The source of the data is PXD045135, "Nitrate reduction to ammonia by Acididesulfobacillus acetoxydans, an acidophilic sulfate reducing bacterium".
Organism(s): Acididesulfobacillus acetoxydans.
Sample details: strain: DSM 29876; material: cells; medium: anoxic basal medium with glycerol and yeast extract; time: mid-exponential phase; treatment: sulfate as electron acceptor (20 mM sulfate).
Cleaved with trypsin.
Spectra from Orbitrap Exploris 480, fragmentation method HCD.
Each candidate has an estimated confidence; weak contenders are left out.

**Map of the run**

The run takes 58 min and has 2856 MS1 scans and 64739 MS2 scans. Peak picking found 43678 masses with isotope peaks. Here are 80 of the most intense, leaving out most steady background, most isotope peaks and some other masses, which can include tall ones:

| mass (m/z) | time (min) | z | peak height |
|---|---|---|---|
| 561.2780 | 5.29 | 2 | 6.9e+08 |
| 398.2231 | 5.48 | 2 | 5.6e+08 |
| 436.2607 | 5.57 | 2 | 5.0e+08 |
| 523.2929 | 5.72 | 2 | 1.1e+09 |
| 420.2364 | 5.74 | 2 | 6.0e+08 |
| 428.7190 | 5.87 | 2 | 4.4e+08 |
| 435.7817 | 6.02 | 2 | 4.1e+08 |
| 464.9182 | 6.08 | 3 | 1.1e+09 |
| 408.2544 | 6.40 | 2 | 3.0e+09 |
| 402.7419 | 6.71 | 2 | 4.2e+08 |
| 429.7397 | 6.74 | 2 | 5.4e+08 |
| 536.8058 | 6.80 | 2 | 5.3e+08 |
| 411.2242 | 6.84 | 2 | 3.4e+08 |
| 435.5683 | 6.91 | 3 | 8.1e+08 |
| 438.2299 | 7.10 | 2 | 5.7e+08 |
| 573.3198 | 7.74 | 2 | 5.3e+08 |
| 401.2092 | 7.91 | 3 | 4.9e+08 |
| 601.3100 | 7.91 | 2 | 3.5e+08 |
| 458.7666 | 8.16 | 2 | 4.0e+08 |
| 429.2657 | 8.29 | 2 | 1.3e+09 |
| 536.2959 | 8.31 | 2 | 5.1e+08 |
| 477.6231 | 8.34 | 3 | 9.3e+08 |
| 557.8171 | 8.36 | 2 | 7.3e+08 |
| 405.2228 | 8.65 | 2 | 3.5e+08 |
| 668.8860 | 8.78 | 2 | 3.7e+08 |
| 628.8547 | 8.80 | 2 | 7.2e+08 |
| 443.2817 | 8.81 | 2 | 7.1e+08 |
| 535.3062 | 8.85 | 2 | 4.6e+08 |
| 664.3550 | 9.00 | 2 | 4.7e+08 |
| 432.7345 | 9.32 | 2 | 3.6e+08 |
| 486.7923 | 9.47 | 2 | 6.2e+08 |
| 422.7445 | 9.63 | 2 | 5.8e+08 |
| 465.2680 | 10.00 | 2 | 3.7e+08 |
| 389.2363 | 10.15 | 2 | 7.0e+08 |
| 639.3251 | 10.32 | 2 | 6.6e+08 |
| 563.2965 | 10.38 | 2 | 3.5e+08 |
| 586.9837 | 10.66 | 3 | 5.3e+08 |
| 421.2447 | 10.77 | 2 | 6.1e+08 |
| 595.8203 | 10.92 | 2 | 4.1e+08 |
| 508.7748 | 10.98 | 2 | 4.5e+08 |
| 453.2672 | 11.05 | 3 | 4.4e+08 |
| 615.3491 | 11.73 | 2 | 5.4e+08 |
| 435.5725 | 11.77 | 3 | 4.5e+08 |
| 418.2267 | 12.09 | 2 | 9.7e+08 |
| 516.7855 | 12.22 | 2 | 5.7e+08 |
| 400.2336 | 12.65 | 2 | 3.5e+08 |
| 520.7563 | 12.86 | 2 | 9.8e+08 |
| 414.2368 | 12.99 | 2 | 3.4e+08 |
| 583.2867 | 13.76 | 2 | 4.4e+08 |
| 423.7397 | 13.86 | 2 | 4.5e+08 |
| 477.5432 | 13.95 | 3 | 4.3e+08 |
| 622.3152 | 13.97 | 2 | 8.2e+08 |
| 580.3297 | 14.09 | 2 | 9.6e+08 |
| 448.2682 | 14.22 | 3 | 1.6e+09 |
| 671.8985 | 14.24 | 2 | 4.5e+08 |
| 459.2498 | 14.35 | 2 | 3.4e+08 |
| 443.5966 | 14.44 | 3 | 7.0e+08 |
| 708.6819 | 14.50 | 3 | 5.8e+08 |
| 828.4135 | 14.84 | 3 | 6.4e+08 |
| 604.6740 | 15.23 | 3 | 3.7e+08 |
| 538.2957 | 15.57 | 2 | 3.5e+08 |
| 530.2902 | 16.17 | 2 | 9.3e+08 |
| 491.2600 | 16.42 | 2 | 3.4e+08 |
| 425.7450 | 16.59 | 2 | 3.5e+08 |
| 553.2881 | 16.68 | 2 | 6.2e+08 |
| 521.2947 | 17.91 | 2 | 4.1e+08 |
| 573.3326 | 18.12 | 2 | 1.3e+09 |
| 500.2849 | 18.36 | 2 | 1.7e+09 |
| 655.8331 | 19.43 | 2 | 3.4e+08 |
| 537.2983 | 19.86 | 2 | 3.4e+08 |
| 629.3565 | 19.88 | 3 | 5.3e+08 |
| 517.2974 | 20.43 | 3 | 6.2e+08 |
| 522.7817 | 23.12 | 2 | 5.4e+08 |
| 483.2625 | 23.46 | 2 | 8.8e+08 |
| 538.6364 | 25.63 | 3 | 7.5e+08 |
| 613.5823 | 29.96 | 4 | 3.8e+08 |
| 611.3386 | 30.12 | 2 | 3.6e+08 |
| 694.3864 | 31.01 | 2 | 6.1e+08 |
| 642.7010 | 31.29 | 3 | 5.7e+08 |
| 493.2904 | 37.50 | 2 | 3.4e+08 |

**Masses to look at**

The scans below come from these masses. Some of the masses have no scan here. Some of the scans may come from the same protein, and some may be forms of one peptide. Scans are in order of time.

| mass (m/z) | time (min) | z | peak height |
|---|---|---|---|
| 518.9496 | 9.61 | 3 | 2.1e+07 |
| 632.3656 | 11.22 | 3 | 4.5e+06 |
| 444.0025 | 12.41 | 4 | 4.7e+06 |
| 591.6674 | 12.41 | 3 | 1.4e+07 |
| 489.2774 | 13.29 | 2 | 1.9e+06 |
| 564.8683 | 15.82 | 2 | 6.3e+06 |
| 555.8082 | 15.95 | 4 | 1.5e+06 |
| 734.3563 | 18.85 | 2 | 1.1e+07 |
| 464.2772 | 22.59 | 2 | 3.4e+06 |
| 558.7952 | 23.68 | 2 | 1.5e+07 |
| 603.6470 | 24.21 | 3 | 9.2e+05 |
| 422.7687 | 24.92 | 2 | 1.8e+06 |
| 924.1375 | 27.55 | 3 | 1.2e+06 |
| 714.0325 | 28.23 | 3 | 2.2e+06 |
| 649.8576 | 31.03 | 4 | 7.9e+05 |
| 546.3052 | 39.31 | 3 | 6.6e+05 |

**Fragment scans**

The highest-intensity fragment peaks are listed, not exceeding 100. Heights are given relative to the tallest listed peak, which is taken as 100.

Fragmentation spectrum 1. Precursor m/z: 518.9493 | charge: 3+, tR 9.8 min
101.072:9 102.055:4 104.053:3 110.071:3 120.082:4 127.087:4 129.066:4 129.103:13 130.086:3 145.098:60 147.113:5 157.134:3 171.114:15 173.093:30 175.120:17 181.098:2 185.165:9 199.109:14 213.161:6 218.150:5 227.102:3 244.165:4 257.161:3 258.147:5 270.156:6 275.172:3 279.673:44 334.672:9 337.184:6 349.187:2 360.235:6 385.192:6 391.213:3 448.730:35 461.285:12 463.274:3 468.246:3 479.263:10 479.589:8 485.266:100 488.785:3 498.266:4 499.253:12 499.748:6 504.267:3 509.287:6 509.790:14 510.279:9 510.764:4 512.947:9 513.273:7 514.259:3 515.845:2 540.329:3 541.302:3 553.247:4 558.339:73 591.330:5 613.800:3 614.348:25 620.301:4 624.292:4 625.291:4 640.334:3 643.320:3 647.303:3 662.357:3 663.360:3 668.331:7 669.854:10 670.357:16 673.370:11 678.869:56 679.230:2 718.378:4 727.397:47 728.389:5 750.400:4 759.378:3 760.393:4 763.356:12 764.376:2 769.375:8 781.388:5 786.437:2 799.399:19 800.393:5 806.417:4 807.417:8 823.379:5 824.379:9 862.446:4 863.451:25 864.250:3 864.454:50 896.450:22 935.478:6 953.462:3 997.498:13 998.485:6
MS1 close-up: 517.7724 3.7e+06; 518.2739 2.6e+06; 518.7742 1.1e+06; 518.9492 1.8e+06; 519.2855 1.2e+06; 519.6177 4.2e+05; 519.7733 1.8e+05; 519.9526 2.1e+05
Matched peaks: imm(E) = 102.055, a2 = 171.114, y1 = 175.120, b2-H2O = 181.098, b2 = 199.109, PE internal = 227.102, y5^2 = 279.673, y6^2 = 337.184, y3 = 360.235, b7^2 = 385.192, y4 = 461.285, y13^3 = 485.266, b9^2 = 499.253, p-H2O^3 = 512.947, p-NH3^3 = 513.273, y5-H2O = 540.329, y5 = 558.339, y11^2 = 614.348, y12-H2O^2 = 669.854, y12-NH3^2 = 670.357, y6 = 673.370, y12^2 = 678.869, y13^2 = 727.397, b8-H2O = 864.454, b9 = 997.498
Likeliest peptide: TPEGRVEIDPTGKR (99%)
Source protein: YlxR domain-containing protein (DEACI_1775, A0A8S0X6I2)

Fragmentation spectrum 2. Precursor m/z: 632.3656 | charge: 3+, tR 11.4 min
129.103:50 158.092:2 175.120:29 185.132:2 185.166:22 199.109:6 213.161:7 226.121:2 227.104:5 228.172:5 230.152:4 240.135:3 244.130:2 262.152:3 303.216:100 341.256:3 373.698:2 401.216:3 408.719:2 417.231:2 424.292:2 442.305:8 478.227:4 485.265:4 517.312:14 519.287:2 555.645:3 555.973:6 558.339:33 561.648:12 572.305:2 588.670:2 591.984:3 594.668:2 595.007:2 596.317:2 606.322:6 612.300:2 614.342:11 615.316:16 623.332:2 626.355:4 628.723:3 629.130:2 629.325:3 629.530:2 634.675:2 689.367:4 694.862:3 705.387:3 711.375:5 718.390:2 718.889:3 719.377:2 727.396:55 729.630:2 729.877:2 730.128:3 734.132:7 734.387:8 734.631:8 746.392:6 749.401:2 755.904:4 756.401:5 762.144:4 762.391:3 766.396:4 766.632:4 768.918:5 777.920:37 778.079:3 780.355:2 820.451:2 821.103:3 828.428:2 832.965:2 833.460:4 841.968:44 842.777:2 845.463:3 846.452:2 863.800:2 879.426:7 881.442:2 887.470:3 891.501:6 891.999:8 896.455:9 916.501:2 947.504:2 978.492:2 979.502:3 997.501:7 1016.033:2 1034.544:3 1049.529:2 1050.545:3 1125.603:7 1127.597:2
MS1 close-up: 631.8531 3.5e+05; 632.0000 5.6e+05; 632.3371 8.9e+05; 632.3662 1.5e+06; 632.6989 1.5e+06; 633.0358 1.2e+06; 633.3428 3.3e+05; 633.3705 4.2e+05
Relative to scan 1, the neutral mass is about 340.25 Da heavier. The peaks in common include that scan's y1, y5, y11^2 and y13^2.
Matched peaks: y1-NH3 = 158.092, y1 = 175.120, a2 = 185.166, TP internal = 199.109, b2 = 213.161, PE internal = 227.104, VK internal = 228.172, KT internal = 230.152, y2 = 303.216, b3 = 341.256, b4-H2O = 424.292, b4 = 442.305, y5 = 558.339, y15^3 = 561.648, y16^3 = 594.668, y16^3 M+1 = 595.007, y11^2 = 614.342, y13-H2O^2 = 718.390, y13-NH3^2 = 718.889, y13^2 = 727.396, y14-H2O^2 = 768.918, y14^2 = 777.920, y15-H2O^2 = 832.965, y15-NH3^2 = 833.460, y15^2 = 841.968, y16^2 = 891.501, y16^2 M+1 = 891.999
Likeliest peptide: IVKTPEGRVEIDPTGKR (99%)
Source protein: YlxR domain-containing protein (DEACI_1775, A0A8S0X6I2)

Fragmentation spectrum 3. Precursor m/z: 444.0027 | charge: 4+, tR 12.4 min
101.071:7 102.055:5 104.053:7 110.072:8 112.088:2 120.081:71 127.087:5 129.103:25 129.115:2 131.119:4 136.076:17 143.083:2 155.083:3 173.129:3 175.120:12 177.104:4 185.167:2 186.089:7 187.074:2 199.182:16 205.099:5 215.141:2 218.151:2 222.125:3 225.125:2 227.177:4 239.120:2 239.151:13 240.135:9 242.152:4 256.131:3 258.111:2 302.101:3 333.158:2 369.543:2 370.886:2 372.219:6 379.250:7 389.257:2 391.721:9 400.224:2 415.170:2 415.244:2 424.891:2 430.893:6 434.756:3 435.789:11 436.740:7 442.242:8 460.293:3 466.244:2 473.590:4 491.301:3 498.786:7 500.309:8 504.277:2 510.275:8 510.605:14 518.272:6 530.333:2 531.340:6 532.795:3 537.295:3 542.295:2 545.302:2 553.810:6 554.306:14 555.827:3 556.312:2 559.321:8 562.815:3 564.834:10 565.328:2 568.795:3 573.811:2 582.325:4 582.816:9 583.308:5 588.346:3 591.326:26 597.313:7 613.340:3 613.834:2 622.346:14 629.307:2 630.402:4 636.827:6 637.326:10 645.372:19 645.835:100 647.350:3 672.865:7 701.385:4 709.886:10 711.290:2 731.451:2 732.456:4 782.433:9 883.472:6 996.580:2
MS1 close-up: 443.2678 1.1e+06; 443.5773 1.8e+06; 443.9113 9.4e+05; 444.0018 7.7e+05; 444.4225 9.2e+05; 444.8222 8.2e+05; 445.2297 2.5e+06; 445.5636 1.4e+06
Matched peaks: imm(Q) = 101.071, imm(E) = 102.055, imm(R-NH3) = 112.088, imm(R) = 129.115, imm(Y) = 136.076, y1 = 175.120, a2 = 199.182, b2 = 227.177, PGT internal = 256.131, y7^2 = 372.219, y12^3 = 430.893, y8^2 = 436.740, y13^3 = 473.590, y9^2 = 518.272, y10^2 = 568.795, y11^2 = 597.313, y12-H2O^2 = 636.827, y12-NH3^2 = 637.326, y12^2 = 645.835, y13^2 = 709.886
Likeliest peptide: LLQKPGTYEGLNAGRR (99%)
Source protein: Glutamate-1-semialdehyde 2,1-aminomutase (hemL, A0A8S0Y379)
Probable second peptide in the scan: FGQLTHGQATIR, 3+, precursor 443.58. Ions: b2 = 205.099, b3 = 333.158, y4 = 460.293, y5 = 588.346, y6 = 645.372, y7 = 782.433

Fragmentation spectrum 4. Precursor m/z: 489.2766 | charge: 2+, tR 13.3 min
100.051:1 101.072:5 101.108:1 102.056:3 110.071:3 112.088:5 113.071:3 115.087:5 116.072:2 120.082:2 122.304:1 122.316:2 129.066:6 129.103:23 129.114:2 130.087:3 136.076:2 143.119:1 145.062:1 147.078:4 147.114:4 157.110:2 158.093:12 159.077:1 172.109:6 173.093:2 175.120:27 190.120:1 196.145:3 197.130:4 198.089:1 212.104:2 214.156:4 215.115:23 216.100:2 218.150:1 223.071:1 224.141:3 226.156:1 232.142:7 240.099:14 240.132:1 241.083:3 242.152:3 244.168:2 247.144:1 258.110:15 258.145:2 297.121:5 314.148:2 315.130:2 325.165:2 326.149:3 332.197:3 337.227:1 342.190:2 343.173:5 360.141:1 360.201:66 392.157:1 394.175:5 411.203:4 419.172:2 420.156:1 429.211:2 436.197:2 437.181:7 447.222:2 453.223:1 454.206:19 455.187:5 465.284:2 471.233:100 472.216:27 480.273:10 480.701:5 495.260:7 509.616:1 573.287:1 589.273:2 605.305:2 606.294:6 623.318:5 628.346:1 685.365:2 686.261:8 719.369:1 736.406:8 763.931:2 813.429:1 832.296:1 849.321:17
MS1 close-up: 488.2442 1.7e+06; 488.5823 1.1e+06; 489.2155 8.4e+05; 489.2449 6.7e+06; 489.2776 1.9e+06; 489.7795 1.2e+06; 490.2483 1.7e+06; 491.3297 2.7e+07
Matched peaks: a1 = 101.072, imm(K) = 101.108, y1-H2O = 129.103, y1-NH3 = 130.087, imm(Y) = 136.076, y1 = 147.114, a2 = 214.156, b2-H2O = 224.141, b2 = 242.152, y2-NH3 = 258.145, y3 = 332.197, b3-H2O = 337.227, b4-H2O = 465.284, p-H2O^2 = 480.273, y4 = 495.260, y5-NH3 = 606.294, y5 = 623.318, b5-H2O = 628.346, b6-H2O = 685.365, y6-NH3 = 719.369, y6 = 736.406, b7-H2O = 813.429
Likeliest peptide: QLIQYGQK (90%)
Source protein: Heavy-metal chelation domain protein (DEACI_4112, A0A8S0WAA8)

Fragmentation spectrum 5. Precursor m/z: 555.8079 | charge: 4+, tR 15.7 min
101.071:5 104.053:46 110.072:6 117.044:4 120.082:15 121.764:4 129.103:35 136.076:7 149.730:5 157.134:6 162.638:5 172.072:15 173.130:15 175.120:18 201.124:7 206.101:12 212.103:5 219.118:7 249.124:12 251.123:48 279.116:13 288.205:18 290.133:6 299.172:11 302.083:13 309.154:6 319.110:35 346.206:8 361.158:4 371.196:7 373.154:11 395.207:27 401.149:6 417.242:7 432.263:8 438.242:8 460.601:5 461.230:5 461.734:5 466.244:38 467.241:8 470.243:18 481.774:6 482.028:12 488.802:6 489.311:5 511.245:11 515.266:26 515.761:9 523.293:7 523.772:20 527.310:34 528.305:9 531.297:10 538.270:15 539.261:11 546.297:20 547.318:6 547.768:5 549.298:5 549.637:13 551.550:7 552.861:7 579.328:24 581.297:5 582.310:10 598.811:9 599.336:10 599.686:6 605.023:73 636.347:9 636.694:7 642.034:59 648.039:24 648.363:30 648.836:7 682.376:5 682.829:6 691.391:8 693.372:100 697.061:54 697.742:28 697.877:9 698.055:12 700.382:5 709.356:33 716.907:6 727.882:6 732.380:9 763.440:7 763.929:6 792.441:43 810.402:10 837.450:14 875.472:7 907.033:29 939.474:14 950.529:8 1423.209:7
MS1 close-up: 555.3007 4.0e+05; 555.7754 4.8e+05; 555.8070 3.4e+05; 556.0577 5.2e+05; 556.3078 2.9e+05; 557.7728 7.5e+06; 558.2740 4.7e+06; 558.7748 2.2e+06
Matched peaks: none
Likeliest peptide: unknown
Part of the spectrum fits: GNM[+15.9949]VNLAGYR, 2+, precursor 555.78. Ions: b2 = 172.072, y1 = 175.120, b3 = 319.110, y4 = 466.244, y5 = 579.328, y6 = 693.372, y7 = 792.441, y8 = 939.474

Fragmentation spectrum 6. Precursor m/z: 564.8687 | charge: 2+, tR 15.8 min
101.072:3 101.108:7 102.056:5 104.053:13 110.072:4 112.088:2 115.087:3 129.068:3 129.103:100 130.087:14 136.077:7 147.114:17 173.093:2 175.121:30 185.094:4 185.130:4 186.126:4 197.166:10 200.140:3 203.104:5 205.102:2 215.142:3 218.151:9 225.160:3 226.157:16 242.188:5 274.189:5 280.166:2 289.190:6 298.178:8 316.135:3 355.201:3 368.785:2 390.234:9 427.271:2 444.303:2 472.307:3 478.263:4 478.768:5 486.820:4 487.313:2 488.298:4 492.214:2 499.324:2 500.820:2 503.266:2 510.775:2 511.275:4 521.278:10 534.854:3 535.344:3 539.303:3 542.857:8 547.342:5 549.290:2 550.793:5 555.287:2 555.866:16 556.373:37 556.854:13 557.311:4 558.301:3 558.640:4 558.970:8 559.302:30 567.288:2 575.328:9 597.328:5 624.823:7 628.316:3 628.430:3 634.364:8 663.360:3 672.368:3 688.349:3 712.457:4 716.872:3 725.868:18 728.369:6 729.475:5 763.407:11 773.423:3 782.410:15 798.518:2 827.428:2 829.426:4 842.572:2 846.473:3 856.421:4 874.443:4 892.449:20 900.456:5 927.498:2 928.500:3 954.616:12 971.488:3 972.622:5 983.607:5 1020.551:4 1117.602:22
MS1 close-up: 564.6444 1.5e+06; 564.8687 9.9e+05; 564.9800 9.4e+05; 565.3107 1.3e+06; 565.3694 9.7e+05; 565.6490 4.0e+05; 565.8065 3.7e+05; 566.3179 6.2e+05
Matched peaks: a1 = 101.108, imm(R-NH3) = 112.088, y1 = 175.121, b2 = 186.126, y3-NH3 = 427.271, y3 = 444.303, y8^2 = 472.307, y9^2 = 500.820, p-H2O^2 = 555.866, y5 = 628.430, y6-NH3 = 712.457, y6 = 729.475, b8 = 798.518, y7 = 842.572, b9 = 954.616, y9-NH3 = 983.607
Likeliest peptide: KGTLTALLRR (90%)
Source protein: Phenylalanine--tRNA ligase alpha subunit (pheS, A0A8S0WVZ3)
Probable second peptide in the scan: KLTTMPKEELMTAAK, 3+, precursor 564.64. Ions: y1 = 147.114, y2 = 218.151, b2 = 242.188, y3 = 289.190, y5 = 521.278, b5 = 575.328, y6 = 634.364, y7 = 763.407, y8 = 892.449, y9 = 1020.551, y10 = 1117.602

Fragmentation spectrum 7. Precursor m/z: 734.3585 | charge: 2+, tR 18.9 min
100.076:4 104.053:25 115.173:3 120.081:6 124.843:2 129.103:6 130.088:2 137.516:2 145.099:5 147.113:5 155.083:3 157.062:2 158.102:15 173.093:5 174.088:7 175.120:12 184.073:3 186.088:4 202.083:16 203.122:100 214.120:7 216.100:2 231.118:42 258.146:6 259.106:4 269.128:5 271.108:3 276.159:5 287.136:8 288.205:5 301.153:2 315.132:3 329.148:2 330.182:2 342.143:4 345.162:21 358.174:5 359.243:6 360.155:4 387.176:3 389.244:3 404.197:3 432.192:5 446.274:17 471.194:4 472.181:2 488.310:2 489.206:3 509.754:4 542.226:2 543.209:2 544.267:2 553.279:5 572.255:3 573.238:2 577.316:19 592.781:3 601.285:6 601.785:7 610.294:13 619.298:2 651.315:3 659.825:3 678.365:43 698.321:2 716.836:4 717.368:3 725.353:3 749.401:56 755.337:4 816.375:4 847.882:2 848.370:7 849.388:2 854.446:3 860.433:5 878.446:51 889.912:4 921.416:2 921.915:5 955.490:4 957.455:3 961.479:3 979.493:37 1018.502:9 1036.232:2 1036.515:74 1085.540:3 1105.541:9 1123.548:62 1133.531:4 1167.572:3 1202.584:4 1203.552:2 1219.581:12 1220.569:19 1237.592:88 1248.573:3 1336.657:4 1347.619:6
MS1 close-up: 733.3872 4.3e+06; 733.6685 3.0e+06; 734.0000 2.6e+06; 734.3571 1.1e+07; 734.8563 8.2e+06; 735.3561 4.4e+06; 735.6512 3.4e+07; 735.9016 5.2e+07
Matched peaks: imm(M) = 104.053, NS-CO internal = 174.088, y1 = 175.120, NS-H2O internal = 184.073, NS internal = 202.083, a2 = 203.122, VN internal = 214.120, b2 = 231.118, NSG internal = 259.106, y2 = 288.205, VNS internal = 301.153, b3 = 345.162, y3 = 359.243, NSGT internal = 360.155, a4 = 404.197, b4 = 432.192, y4 = 446.274, y10-H2O^2 = 509.754, b6-H2O = 572.255, b6-NH3 = 573.238, y5 = 577.316, y12-H2O^2 = 610.294, y12^2 = 619.298, y13-H2O^2 = 659.825, y6 = 678.365, p-H2O^2 = 725.353, y7 = 749.401, y8-H2O = 860.433, y8 = 878.446, y9-H2O = 961.479, y9 = 979.493, y10-H2O = 1018.502, y10 = 1036.515, y11-H2O = 1105.541, y11 = 1123.548, y12-H2O = 1219.581, y12-NH3 = 1220.569, y12 = 1237.592, y13 = 1336.657
Likeliest peptide: MVNSGTEATMSALR (99%)
Source protein: Glutamate-1-semialdehyde 2,1-aminomutase (hemL, A0A8S0Y379)
Probable second peptide in the scan: ATNAFGENYM[+15.9949]ETHNDVLEK, 3+, precursor 733.67. Ions: y1 = 147.113, b2 = 173.093, y2 = 276.159, b3 = 287.136, b4 = 358.174, y3 = 389.244, y4 = 488.310, y7 = 854.446, y8 = 955.490

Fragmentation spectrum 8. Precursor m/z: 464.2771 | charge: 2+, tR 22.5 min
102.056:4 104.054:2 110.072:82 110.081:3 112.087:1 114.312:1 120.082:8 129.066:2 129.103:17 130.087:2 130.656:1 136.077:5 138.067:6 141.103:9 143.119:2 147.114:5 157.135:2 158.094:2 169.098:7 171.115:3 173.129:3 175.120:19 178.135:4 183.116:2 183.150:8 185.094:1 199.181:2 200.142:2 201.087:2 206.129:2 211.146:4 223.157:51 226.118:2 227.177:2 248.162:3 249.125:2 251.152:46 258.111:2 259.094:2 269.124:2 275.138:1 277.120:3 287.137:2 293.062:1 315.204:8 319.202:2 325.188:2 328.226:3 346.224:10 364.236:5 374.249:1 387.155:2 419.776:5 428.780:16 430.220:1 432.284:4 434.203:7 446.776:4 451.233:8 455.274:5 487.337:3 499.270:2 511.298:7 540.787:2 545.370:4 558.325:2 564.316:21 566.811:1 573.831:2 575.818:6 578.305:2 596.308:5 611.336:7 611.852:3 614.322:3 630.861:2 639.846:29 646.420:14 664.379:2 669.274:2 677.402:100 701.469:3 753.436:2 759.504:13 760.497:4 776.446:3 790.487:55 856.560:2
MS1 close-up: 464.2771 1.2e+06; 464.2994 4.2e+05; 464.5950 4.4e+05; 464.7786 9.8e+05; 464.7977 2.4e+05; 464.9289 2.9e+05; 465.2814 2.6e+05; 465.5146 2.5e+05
Matched peaks: imm(E) = 102.056, imm(H) = 110.072, imm(R-NH3) = 112.087, imm(F) = 120.082, y1-NH3 = 158.094, y1 = 175.120, LL-CO internal = 199.181, a2 = 223.157, LL internal = 227.177, FE-CO internal = 249.125, b2 = 251.152, FE internal = 277.120, y2-NH3 = 287.137, b3-H2O = 346.224, b3 = 364.236, LIF internal = 374.249, y3-NH3 = 434.203, y3 = 451.233, p-H2O^2 = 455.274, y4 = 564.316, y5 = 677.402, b6 = 753.436, y6 = 790.487
Likeliest peptide: HLLIFER (99%)
Source protein: Heavy-metal chelation domain protein (DEACI_4112, A0A8S0WAA8)
Probable second peptide in the scan: APLTLLATK, 2+, precursor 464.30. Ions: y1 = 147.114, b2 = 169.098, y2 = 248.162, y3 = 319.202, y4 = 432.284, y5 = 545.370, y6 = 646.420, y7 = 759.504, y8 = 856.560

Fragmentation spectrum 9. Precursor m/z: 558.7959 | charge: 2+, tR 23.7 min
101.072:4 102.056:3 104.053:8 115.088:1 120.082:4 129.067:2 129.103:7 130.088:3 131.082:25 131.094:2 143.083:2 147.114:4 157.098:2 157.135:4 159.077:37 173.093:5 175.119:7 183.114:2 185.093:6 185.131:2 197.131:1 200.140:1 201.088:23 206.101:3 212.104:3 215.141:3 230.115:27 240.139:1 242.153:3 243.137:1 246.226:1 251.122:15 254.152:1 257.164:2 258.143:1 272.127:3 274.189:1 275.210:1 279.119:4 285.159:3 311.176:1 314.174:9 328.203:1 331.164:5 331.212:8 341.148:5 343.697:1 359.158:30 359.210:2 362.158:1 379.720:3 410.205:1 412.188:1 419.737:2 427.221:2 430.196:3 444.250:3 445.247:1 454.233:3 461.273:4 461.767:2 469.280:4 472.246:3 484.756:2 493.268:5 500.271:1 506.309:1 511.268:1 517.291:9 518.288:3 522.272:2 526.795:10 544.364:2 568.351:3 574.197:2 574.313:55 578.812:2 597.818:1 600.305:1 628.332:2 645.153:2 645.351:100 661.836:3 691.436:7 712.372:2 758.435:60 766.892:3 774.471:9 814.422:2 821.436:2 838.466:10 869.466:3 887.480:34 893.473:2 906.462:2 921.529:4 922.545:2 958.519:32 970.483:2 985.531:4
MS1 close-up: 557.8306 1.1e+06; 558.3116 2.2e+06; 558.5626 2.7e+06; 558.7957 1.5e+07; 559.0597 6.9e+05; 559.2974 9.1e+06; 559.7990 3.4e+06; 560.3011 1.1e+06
Matched peaks: AG-CO internal = 101.072, imm(E) = 102.056, AA-CO internal = 115.088, AG internal = 129.067, GV-CO internal = 129.103, a2 = 131.082, AA internal = 143.083, GV internal = 157.098, IA-CO internal = 157.135, b2 = 159.077, AE-CO internal = 173.093, y1 = 175.119, IA internal = 185.131, AE internal = 201.088, b3-H2O = 212.104, EI-CO internal = 215.141, b3 = 230.115, IAG internal = 242.153, EI internal = 243.137, y2-NH3 = 257.164, AAE internal = 272.127, y2 = 274.189, AEI internal = 314.174, a4 = 331.164, y3 = 331.212, b4-H2O = 341.148, b4 = 359.158, y7^2 = 379.720, a5 = 444.250, b5-H2O = 454.233, b5 = 472.246, y4 = 517.291, y5 = 574.313, b7 = 600.305, y6 = 645.351, y7 = 758.435, y8-H2O = 869.466, y8 = 887.480, y9 = 958.519
Likeliest peptide: SAAEIAGWGVR (99%)
Source protein: Heavy-metal chelation domain protein (DEACI_4112, A0A8S0WAA8)

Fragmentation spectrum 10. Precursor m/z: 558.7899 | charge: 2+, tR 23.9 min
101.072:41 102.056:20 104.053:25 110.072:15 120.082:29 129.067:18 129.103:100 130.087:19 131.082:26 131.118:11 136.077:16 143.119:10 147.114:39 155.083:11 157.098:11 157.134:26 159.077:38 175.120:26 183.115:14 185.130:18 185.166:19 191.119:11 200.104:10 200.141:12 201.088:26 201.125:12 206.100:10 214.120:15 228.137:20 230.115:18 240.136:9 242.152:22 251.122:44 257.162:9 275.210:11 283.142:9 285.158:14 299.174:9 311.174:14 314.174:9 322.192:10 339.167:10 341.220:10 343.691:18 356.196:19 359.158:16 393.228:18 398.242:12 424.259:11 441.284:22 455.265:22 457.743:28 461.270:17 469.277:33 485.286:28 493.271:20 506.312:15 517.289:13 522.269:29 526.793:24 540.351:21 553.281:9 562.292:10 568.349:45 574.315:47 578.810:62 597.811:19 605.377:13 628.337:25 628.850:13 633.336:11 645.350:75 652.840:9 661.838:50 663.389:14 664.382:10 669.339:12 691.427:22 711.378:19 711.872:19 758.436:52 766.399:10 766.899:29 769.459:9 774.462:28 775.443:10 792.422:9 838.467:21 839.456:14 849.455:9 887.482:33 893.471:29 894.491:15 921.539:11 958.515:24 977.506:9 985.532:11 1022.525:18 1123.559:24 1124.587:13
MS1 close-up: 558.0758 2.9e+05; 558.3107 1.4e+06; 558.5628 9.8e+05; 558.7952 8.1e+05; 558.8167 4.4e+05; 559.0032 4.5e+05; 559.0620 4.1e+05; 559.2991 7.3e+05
The same precursor as scan 9 and at about the same time. Shared peaks include that scan's b4, y1, y4, y5, y6, y7, y8 and y9.
Matched peaks: imm(E) = 102.056, a2 = 131.082, b2 = 159.077, y1 = 175.120, b3 = 230.115, y2-NH3 = 257.162, b4 = 359.158, y4 = 517.289, y5 = 574.315, y6 = 645.350, y7 = 758.436, y8 = 887.482, y9 = 958.515
Likeliest peptide: SAAEIAGWGVR (90%)
Source protein: Heavy-metal chelation domain protein (DEACI_4112, A0A8S0WAA8)
Probable second peptide in the scan: LAGGVAVIQVGAATETEMKEKK, 4+, precursor 558.31. Ions: y1 = 147.114, b2 = 185.130, b3 = 242.152, y2 = 275.210, b4 = 299.174, b5 = 398.242, b6 = 469.277, b7 = 568.349, y5 = 663.389, y8 = 1022.525

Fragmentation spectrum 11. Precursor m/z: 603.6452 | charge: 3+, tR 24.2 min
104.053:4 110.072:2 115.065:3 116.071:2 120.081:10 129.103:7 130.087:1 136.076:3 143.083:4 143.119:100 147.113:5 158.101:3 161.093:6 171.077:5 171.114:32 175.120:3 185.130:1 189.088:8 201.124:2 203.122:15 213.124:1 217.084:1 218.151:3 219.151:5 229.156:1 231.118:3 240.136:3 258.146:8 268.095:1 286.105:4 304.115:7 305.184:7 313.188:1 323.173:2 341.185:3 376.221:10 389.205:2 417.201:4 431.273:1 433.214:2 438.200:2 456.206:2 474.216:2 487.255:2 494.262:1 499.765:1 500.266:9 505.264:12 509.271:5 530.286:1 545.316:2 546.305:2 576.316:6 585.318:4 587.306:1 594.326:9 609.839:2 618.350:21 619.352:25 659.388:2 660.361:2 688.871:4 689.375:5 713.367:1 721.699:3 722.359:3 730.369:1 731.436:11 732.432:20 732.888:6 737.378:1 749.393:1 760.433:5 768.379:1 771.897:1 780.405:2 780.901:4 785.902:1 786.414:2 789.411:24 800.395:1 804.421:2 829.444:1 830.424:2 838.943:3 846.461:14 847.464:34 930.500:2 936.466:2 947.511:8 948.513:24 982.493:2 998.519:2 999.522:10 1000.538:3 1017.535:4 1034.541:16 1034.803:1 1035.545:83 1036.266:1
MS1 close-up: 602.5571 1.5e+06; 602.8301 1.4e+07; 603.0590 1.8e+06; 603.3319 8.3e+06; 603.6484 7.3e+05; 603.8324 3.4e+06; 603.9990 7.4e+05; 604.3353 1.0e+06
Matched peaks: imm(M) = 104.053, y1 = 175.120, a2 = 203.122, b2 = 231.118, y10^2 = 545.316, y11^2 = 609.839, y12^2 = 660.361, y13^2 = 688.871, y13^2 M+1 = 689.375, y15-H2O^2 = 780.405, y15-NH3^2 = 780.901, y15^2 = 789.411, y16-NH3^2 = 830.424, y16^2 = 838.943
Likeliest peptide: MVNSGTEATMSALRLAR selected as M+1 (80%); none of these (20%)
Source protein: Glutamate-1-semialdehyde 2,1-aminomutase (hemL, A0A8S0Y379), if the peptide is right

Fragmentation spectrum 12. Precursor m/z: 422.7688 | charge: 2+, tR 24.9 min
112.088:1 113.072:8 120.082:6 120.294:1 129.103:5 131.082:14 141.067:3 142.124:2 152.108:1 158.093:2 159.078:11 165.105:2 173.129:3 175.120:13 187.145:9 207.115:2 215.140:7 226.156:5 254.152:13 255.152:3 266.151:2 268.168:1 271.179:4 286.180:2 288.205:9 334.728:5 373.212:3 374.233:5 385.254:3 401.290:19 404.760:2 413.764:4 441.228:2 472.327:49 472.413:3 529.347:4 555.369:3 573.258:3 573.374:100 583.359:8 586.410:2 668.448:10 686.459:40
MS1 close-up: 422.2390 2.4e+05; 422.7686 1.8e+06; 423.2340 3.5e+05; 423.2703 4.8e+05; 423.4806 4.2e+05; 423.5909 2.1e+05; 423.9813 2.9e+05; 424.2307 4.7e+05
Matched peaks: imm(R-NH3) = 112.088, a2 = 131.082, b2-H2O = 141.067, y1-NH3 = 158.093, b2 = 159.078, y1 = 175.120, TL-CO internal = 187.145, TL internal = 215.140, b3-H2O = 254.152, LTA-H2O internal = 268.168, y2-NH3 = 271.179, LTA internal = 286.180, y2 = 288.205, y6-H2O^2 = 334.728, b4 = 373.212, y7-H2O^2 = 385.254, y3 = 401.290, p-H2O^2 = 413.764, y4 = 472.327, y5-H2O = 555.369, y5 = 573.374, y6-H2O = 668.448, y6 = 686.459
Likeliest peptide: GTLTALLR (99%)
Source protein: Phenylalanine--tRNA ligase alpha subunit (pheS, A0A8S0WVZ3)

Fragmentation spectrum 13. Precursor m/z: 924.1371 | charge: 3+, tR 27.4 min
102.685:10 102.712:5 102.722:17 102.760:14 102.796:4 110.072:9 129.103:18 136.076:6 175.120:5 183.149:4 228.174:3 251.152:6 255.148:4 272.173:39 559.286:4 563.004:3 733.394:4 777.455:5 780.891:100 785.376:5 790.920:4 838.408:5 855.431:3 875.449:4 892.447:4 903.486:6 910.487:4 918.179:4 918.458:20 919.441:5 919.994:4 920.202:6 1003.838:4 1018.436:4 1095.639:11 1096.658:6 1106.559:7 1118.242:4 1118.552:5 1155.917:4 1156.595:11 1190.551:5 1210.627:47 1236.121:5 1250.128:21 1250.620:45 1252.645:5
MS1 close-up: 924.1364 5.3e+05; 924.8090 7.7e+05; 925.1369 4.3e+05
Matched peaks: imm(H) = 110.072, imm(Y) = 136.076, y1 = 175.120, b2 = 251.152, y2-NH3 = 255.148, y2 = 272.173, y5 = 559.286, b12^2 = 733.394, y13^2 = 780.891, y7 = 785.376, b13^2 = 790.920, y14^2 = 838.408, b14^2 = 855.431, p-NH3^3 = 918.458, b18^2 = 1106.559, y10 = 1190.551, b10 = 1210.627, b21^2 = 1250.128, b21^2 M+1 = 1250.620
Likeliest peptide: HLLIFERGEDVRDEIYPESAEPR (90%)
Source protein: Heavy-metal chelation domain protein (DEACI_4112, A0A8S0WAA8)

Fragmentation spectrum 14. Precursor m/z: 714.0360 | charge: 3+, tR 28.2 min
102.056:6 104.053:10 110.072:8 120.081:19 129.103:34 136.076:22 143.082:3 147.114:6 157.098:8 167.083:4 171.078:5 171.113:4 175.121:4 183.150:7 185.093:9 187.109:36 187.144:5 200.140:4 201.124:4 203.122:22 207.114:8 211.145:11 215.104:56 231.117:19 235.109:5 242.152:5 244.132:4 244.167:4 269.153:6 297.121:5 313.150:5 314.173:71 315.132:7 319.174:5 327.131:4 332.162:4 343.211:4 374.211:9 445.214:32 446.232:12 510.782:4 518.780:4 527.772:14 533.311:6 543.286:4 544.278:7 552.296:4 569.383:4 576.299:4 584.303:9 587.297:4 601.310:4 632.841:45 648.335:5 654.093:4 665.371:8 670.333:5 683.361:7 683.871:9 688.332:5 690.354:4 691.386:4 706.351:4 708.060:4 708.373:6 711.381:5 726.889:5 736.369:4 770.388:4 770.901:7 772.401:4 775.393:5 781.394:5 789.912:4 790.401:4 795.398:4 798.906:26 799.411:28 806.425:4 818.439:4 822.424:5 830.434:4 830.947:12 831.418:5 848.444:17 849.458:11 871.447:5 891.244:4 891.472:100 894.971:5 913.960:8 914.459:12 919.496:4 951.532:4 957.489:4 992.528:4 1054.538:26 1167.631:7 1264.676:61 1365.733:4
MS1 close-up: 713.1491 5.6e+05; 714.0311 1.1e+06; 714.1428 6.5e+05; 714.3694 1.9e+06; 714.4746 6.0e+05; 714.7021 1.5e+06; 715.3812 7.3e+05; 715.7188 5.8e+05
Matched peaks: imm(E) = 102.056, imm(M) = 104.053, imm(F) = 120.081, VG-CO internal = 129.103, imm(Y) = 136.076, VG internal = 157.098, y1 = 175.121, PL-CO internal = 183.150, a2 = 187.109, VM-CO internal = 203.122, PL internal = 211.145, b2 = 215.104, VM internal = 231.117, VGS internal = 244.132, b3 = 314.173, y3 = 319.174, PLY internal = 374.211, b4 = 445.214, y8^2 = 446.232, y9^2 = 527.772, b5 = 544.278, y10^2 = 584.303, b6 = 601.310, y11^2 = 632.841, y6-NH3 = 648.335, y6 = 665.371, b7-H2O = 670.333, y12^2 = 683.361, b7 = 688.332, y13^2 = 726.889, y14^2 = 770.388, y15-H2O^2 = 789.912, y15-NH3^2 = 790.401, y15^2 = 798.906, y15^2 M+1 = 799.411, y16^2 = 848.444, y8 = 891.472, y17^2 = 913.960, y17^2 M+1 = 914.459, y9 = 1054.538, y10 = 1167.631, y11 = 1264.676, y12 = 1365.733
Likeliest peptide: DVVMVGSSTPLYPEAFKGSR (99%)
Source protein: Heavy-metal chelation domain protein (DEACI_4112, A0A8S0WAA8)

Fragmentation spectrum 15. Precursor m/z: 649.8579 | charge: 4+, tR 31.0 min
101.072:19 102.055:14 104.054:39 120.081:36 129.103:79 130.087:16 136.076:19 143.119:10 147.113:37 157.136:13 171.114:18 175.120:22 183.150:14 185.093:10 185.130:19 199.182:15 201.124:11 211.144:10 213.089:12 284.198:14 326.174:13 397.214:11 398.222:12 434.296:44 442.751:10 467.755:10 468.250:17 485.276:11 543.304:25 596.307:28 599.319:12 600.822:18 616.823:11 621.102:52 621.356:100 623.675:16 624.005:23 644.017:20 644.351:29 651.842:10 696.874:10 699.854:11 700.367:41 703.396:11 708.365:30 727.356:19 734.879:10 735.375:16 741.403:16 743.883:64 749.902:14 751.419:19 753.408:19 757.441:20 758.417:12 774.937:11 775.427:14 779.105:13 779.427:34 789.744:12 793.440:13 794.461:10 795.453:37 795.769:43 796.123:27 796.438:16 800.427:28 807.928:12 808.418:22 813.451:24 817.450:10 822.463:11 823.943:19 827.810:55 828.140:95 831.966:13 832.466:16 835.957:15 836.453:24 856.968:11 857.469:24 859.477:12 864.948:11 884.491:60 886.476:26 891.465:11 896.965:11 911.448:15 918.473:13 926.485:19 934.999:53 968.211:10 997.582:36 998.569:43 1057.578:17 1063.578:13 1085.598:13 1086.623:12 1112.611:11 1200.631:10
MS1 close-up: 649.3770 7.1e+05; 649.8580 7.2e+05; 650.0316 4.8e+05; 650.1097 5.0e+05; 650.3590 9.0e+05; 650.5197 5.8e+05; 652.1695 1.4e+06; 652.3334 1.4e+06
Matched peaks: imm(E) = 102.055, y1-H2O = 129.103, y1-NH3 = 130.087, y1 = 147.113, b7-H2O^2 = 398.222, b8^2 = 442.751, y9^2 = 543.304, b5 = 599.319, y10^2 = 600.822, y12-NH3^2 = 699.854, b6 = 700.367, y12^2 = 708.365, y13-H2O^2 = 734.879, y13-NH3^2 = 735.375, y13^2 = 743.883, y14^2 = 800.427, b7 = 813.451, y15^2 = 856.968, b8 = 884.491, b9 = 997.582, y8 = 998.569, y9 = 1085.598, y10 = 1200.631
Likeliest peptide: RLEAETLALLANTDSPEEIRNLK (99%)
Source protein: Phenylalanine--tRNA ligase alpha subunit (pheS, A0A8S0WVZ3)

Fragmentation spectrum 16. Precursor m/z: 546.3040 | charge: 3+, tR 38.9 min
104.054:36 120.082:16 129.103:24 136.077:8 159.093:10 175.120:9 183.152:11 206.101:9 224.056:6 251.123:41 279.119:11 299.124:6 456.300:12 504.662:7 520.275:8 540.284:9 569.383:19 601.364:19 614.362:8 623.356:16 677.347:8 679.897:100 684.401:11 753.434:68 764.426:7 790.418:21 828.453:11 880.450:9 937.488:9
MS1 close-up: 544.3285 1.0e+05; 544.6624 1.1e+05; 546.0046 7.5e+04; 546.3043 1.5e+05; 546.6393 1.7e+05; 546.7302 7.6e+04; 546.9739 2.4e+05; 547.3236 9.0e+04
Matched peaks: imm(M) = 104.054, imm(F) = 120.082, imm(Y) = 136.077, y1 = 175.120, a2 = 251.123, b2 = 279.119, y4 = 456.300, y5 = 569.383, y10^2 = 623.356, b5 = 677.347, y11^2 = 679.897, y6 = 684.401, y12^2 = 753.434
Likeliest peptide: MFLERIYDLALPR (99%)
Source protein: Heavy-metal chelation domain protein (DEACI_4112, A0A8S0WAA8)

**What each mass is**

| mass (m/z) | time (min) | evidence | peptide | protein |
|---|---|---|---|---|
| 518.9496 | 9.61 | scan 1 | TPEGRVEIDPTGKR | YlxR domain-containing protein (A0A8S0X6I2) |
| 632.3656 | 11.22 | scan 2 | IVKTPEGRVEIDPTGKR | YlxR domain-containing protein (A0A8S0X6I2) |
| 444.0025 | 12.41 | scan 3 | LLQKPGTYEGLNAGRR | hemL |
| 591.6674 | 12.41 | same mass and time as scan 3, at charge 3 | LLQKPGTYEGLNAGRR | hemL |
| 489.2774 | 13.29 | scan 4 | QLIQYGQK | Heavy-metal chelation domain protein (A0A8S0WAA8) |
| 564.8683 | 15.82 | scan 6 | KGTLTALLRR | pheS |
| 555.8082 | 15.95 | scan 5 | no label | - |
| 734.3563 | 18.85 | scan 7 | MVNSGTEATMSALR | hemL |
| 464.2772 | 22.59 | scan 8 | HLLIFER | Heavy-metal chelation domain protein (A0A8S0WAA8) |
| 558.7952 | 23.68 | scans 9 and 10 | SAAEIAGWGVR | Heavy-metal chelation domain protein (A0A8S0WAA8) |
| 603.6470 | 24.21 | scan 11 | MVNSGTEATMSALRLAR selected as M+1 (uncertain) | hemL, if the peptide is right |
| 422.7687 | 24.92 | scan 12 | GTLTALLR | pheS |
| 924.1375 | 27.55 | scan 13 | HLLIFERGEDVRDEIYPESAEPR | Heavy-metal chelation domain protein (A0A8S0WAA8) |
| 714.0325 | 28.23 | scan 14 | DVVMVGSSTPLYPEAFKGSR | Heavy-metal chelation domain protein (A0A8S0WAA8) |
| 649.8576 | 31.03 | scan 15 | RLEAETLALLANTDSPEEIRNLK | pheS |
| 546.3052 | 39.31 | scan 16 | MFLERIYDLALPR | Heavy-metal chelation domain protein (A0A8S0WAA8) |

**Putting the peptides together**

- Scans 1 and 2: 2 peptides of YlxR domain-containing protein (DEACI_1775, A0A8S0X6I2). These scans cover residues 26-42 of its 88 residues.
- Scans 3 and 7: 2 peptides of Glutamate-1-semialdehyde 2,1-aminomutase (hemL, A0A8S0Y379). These scans cover residues 115-128 and 318-333 of its 430 residues. Scan 11 may belong here too.
- Scans 4, 8, 9, 10, 13, 14 and 16: 6 peptides of Heavy-metal chelation domain protein (DEACI_4112, A0A8S0WAA8). These scans cover residues 1-13, 65-75, 140-162, 194-213 and 242-249 of its 267 residues.
- Scans 6, 12 and 15: 3 peptides of Phenylalanine--tRNA ligase alpha subunit (pheS, A0A8S0WVZ3). These scans cover residues 10-32 and 39-48 of its 343 residues.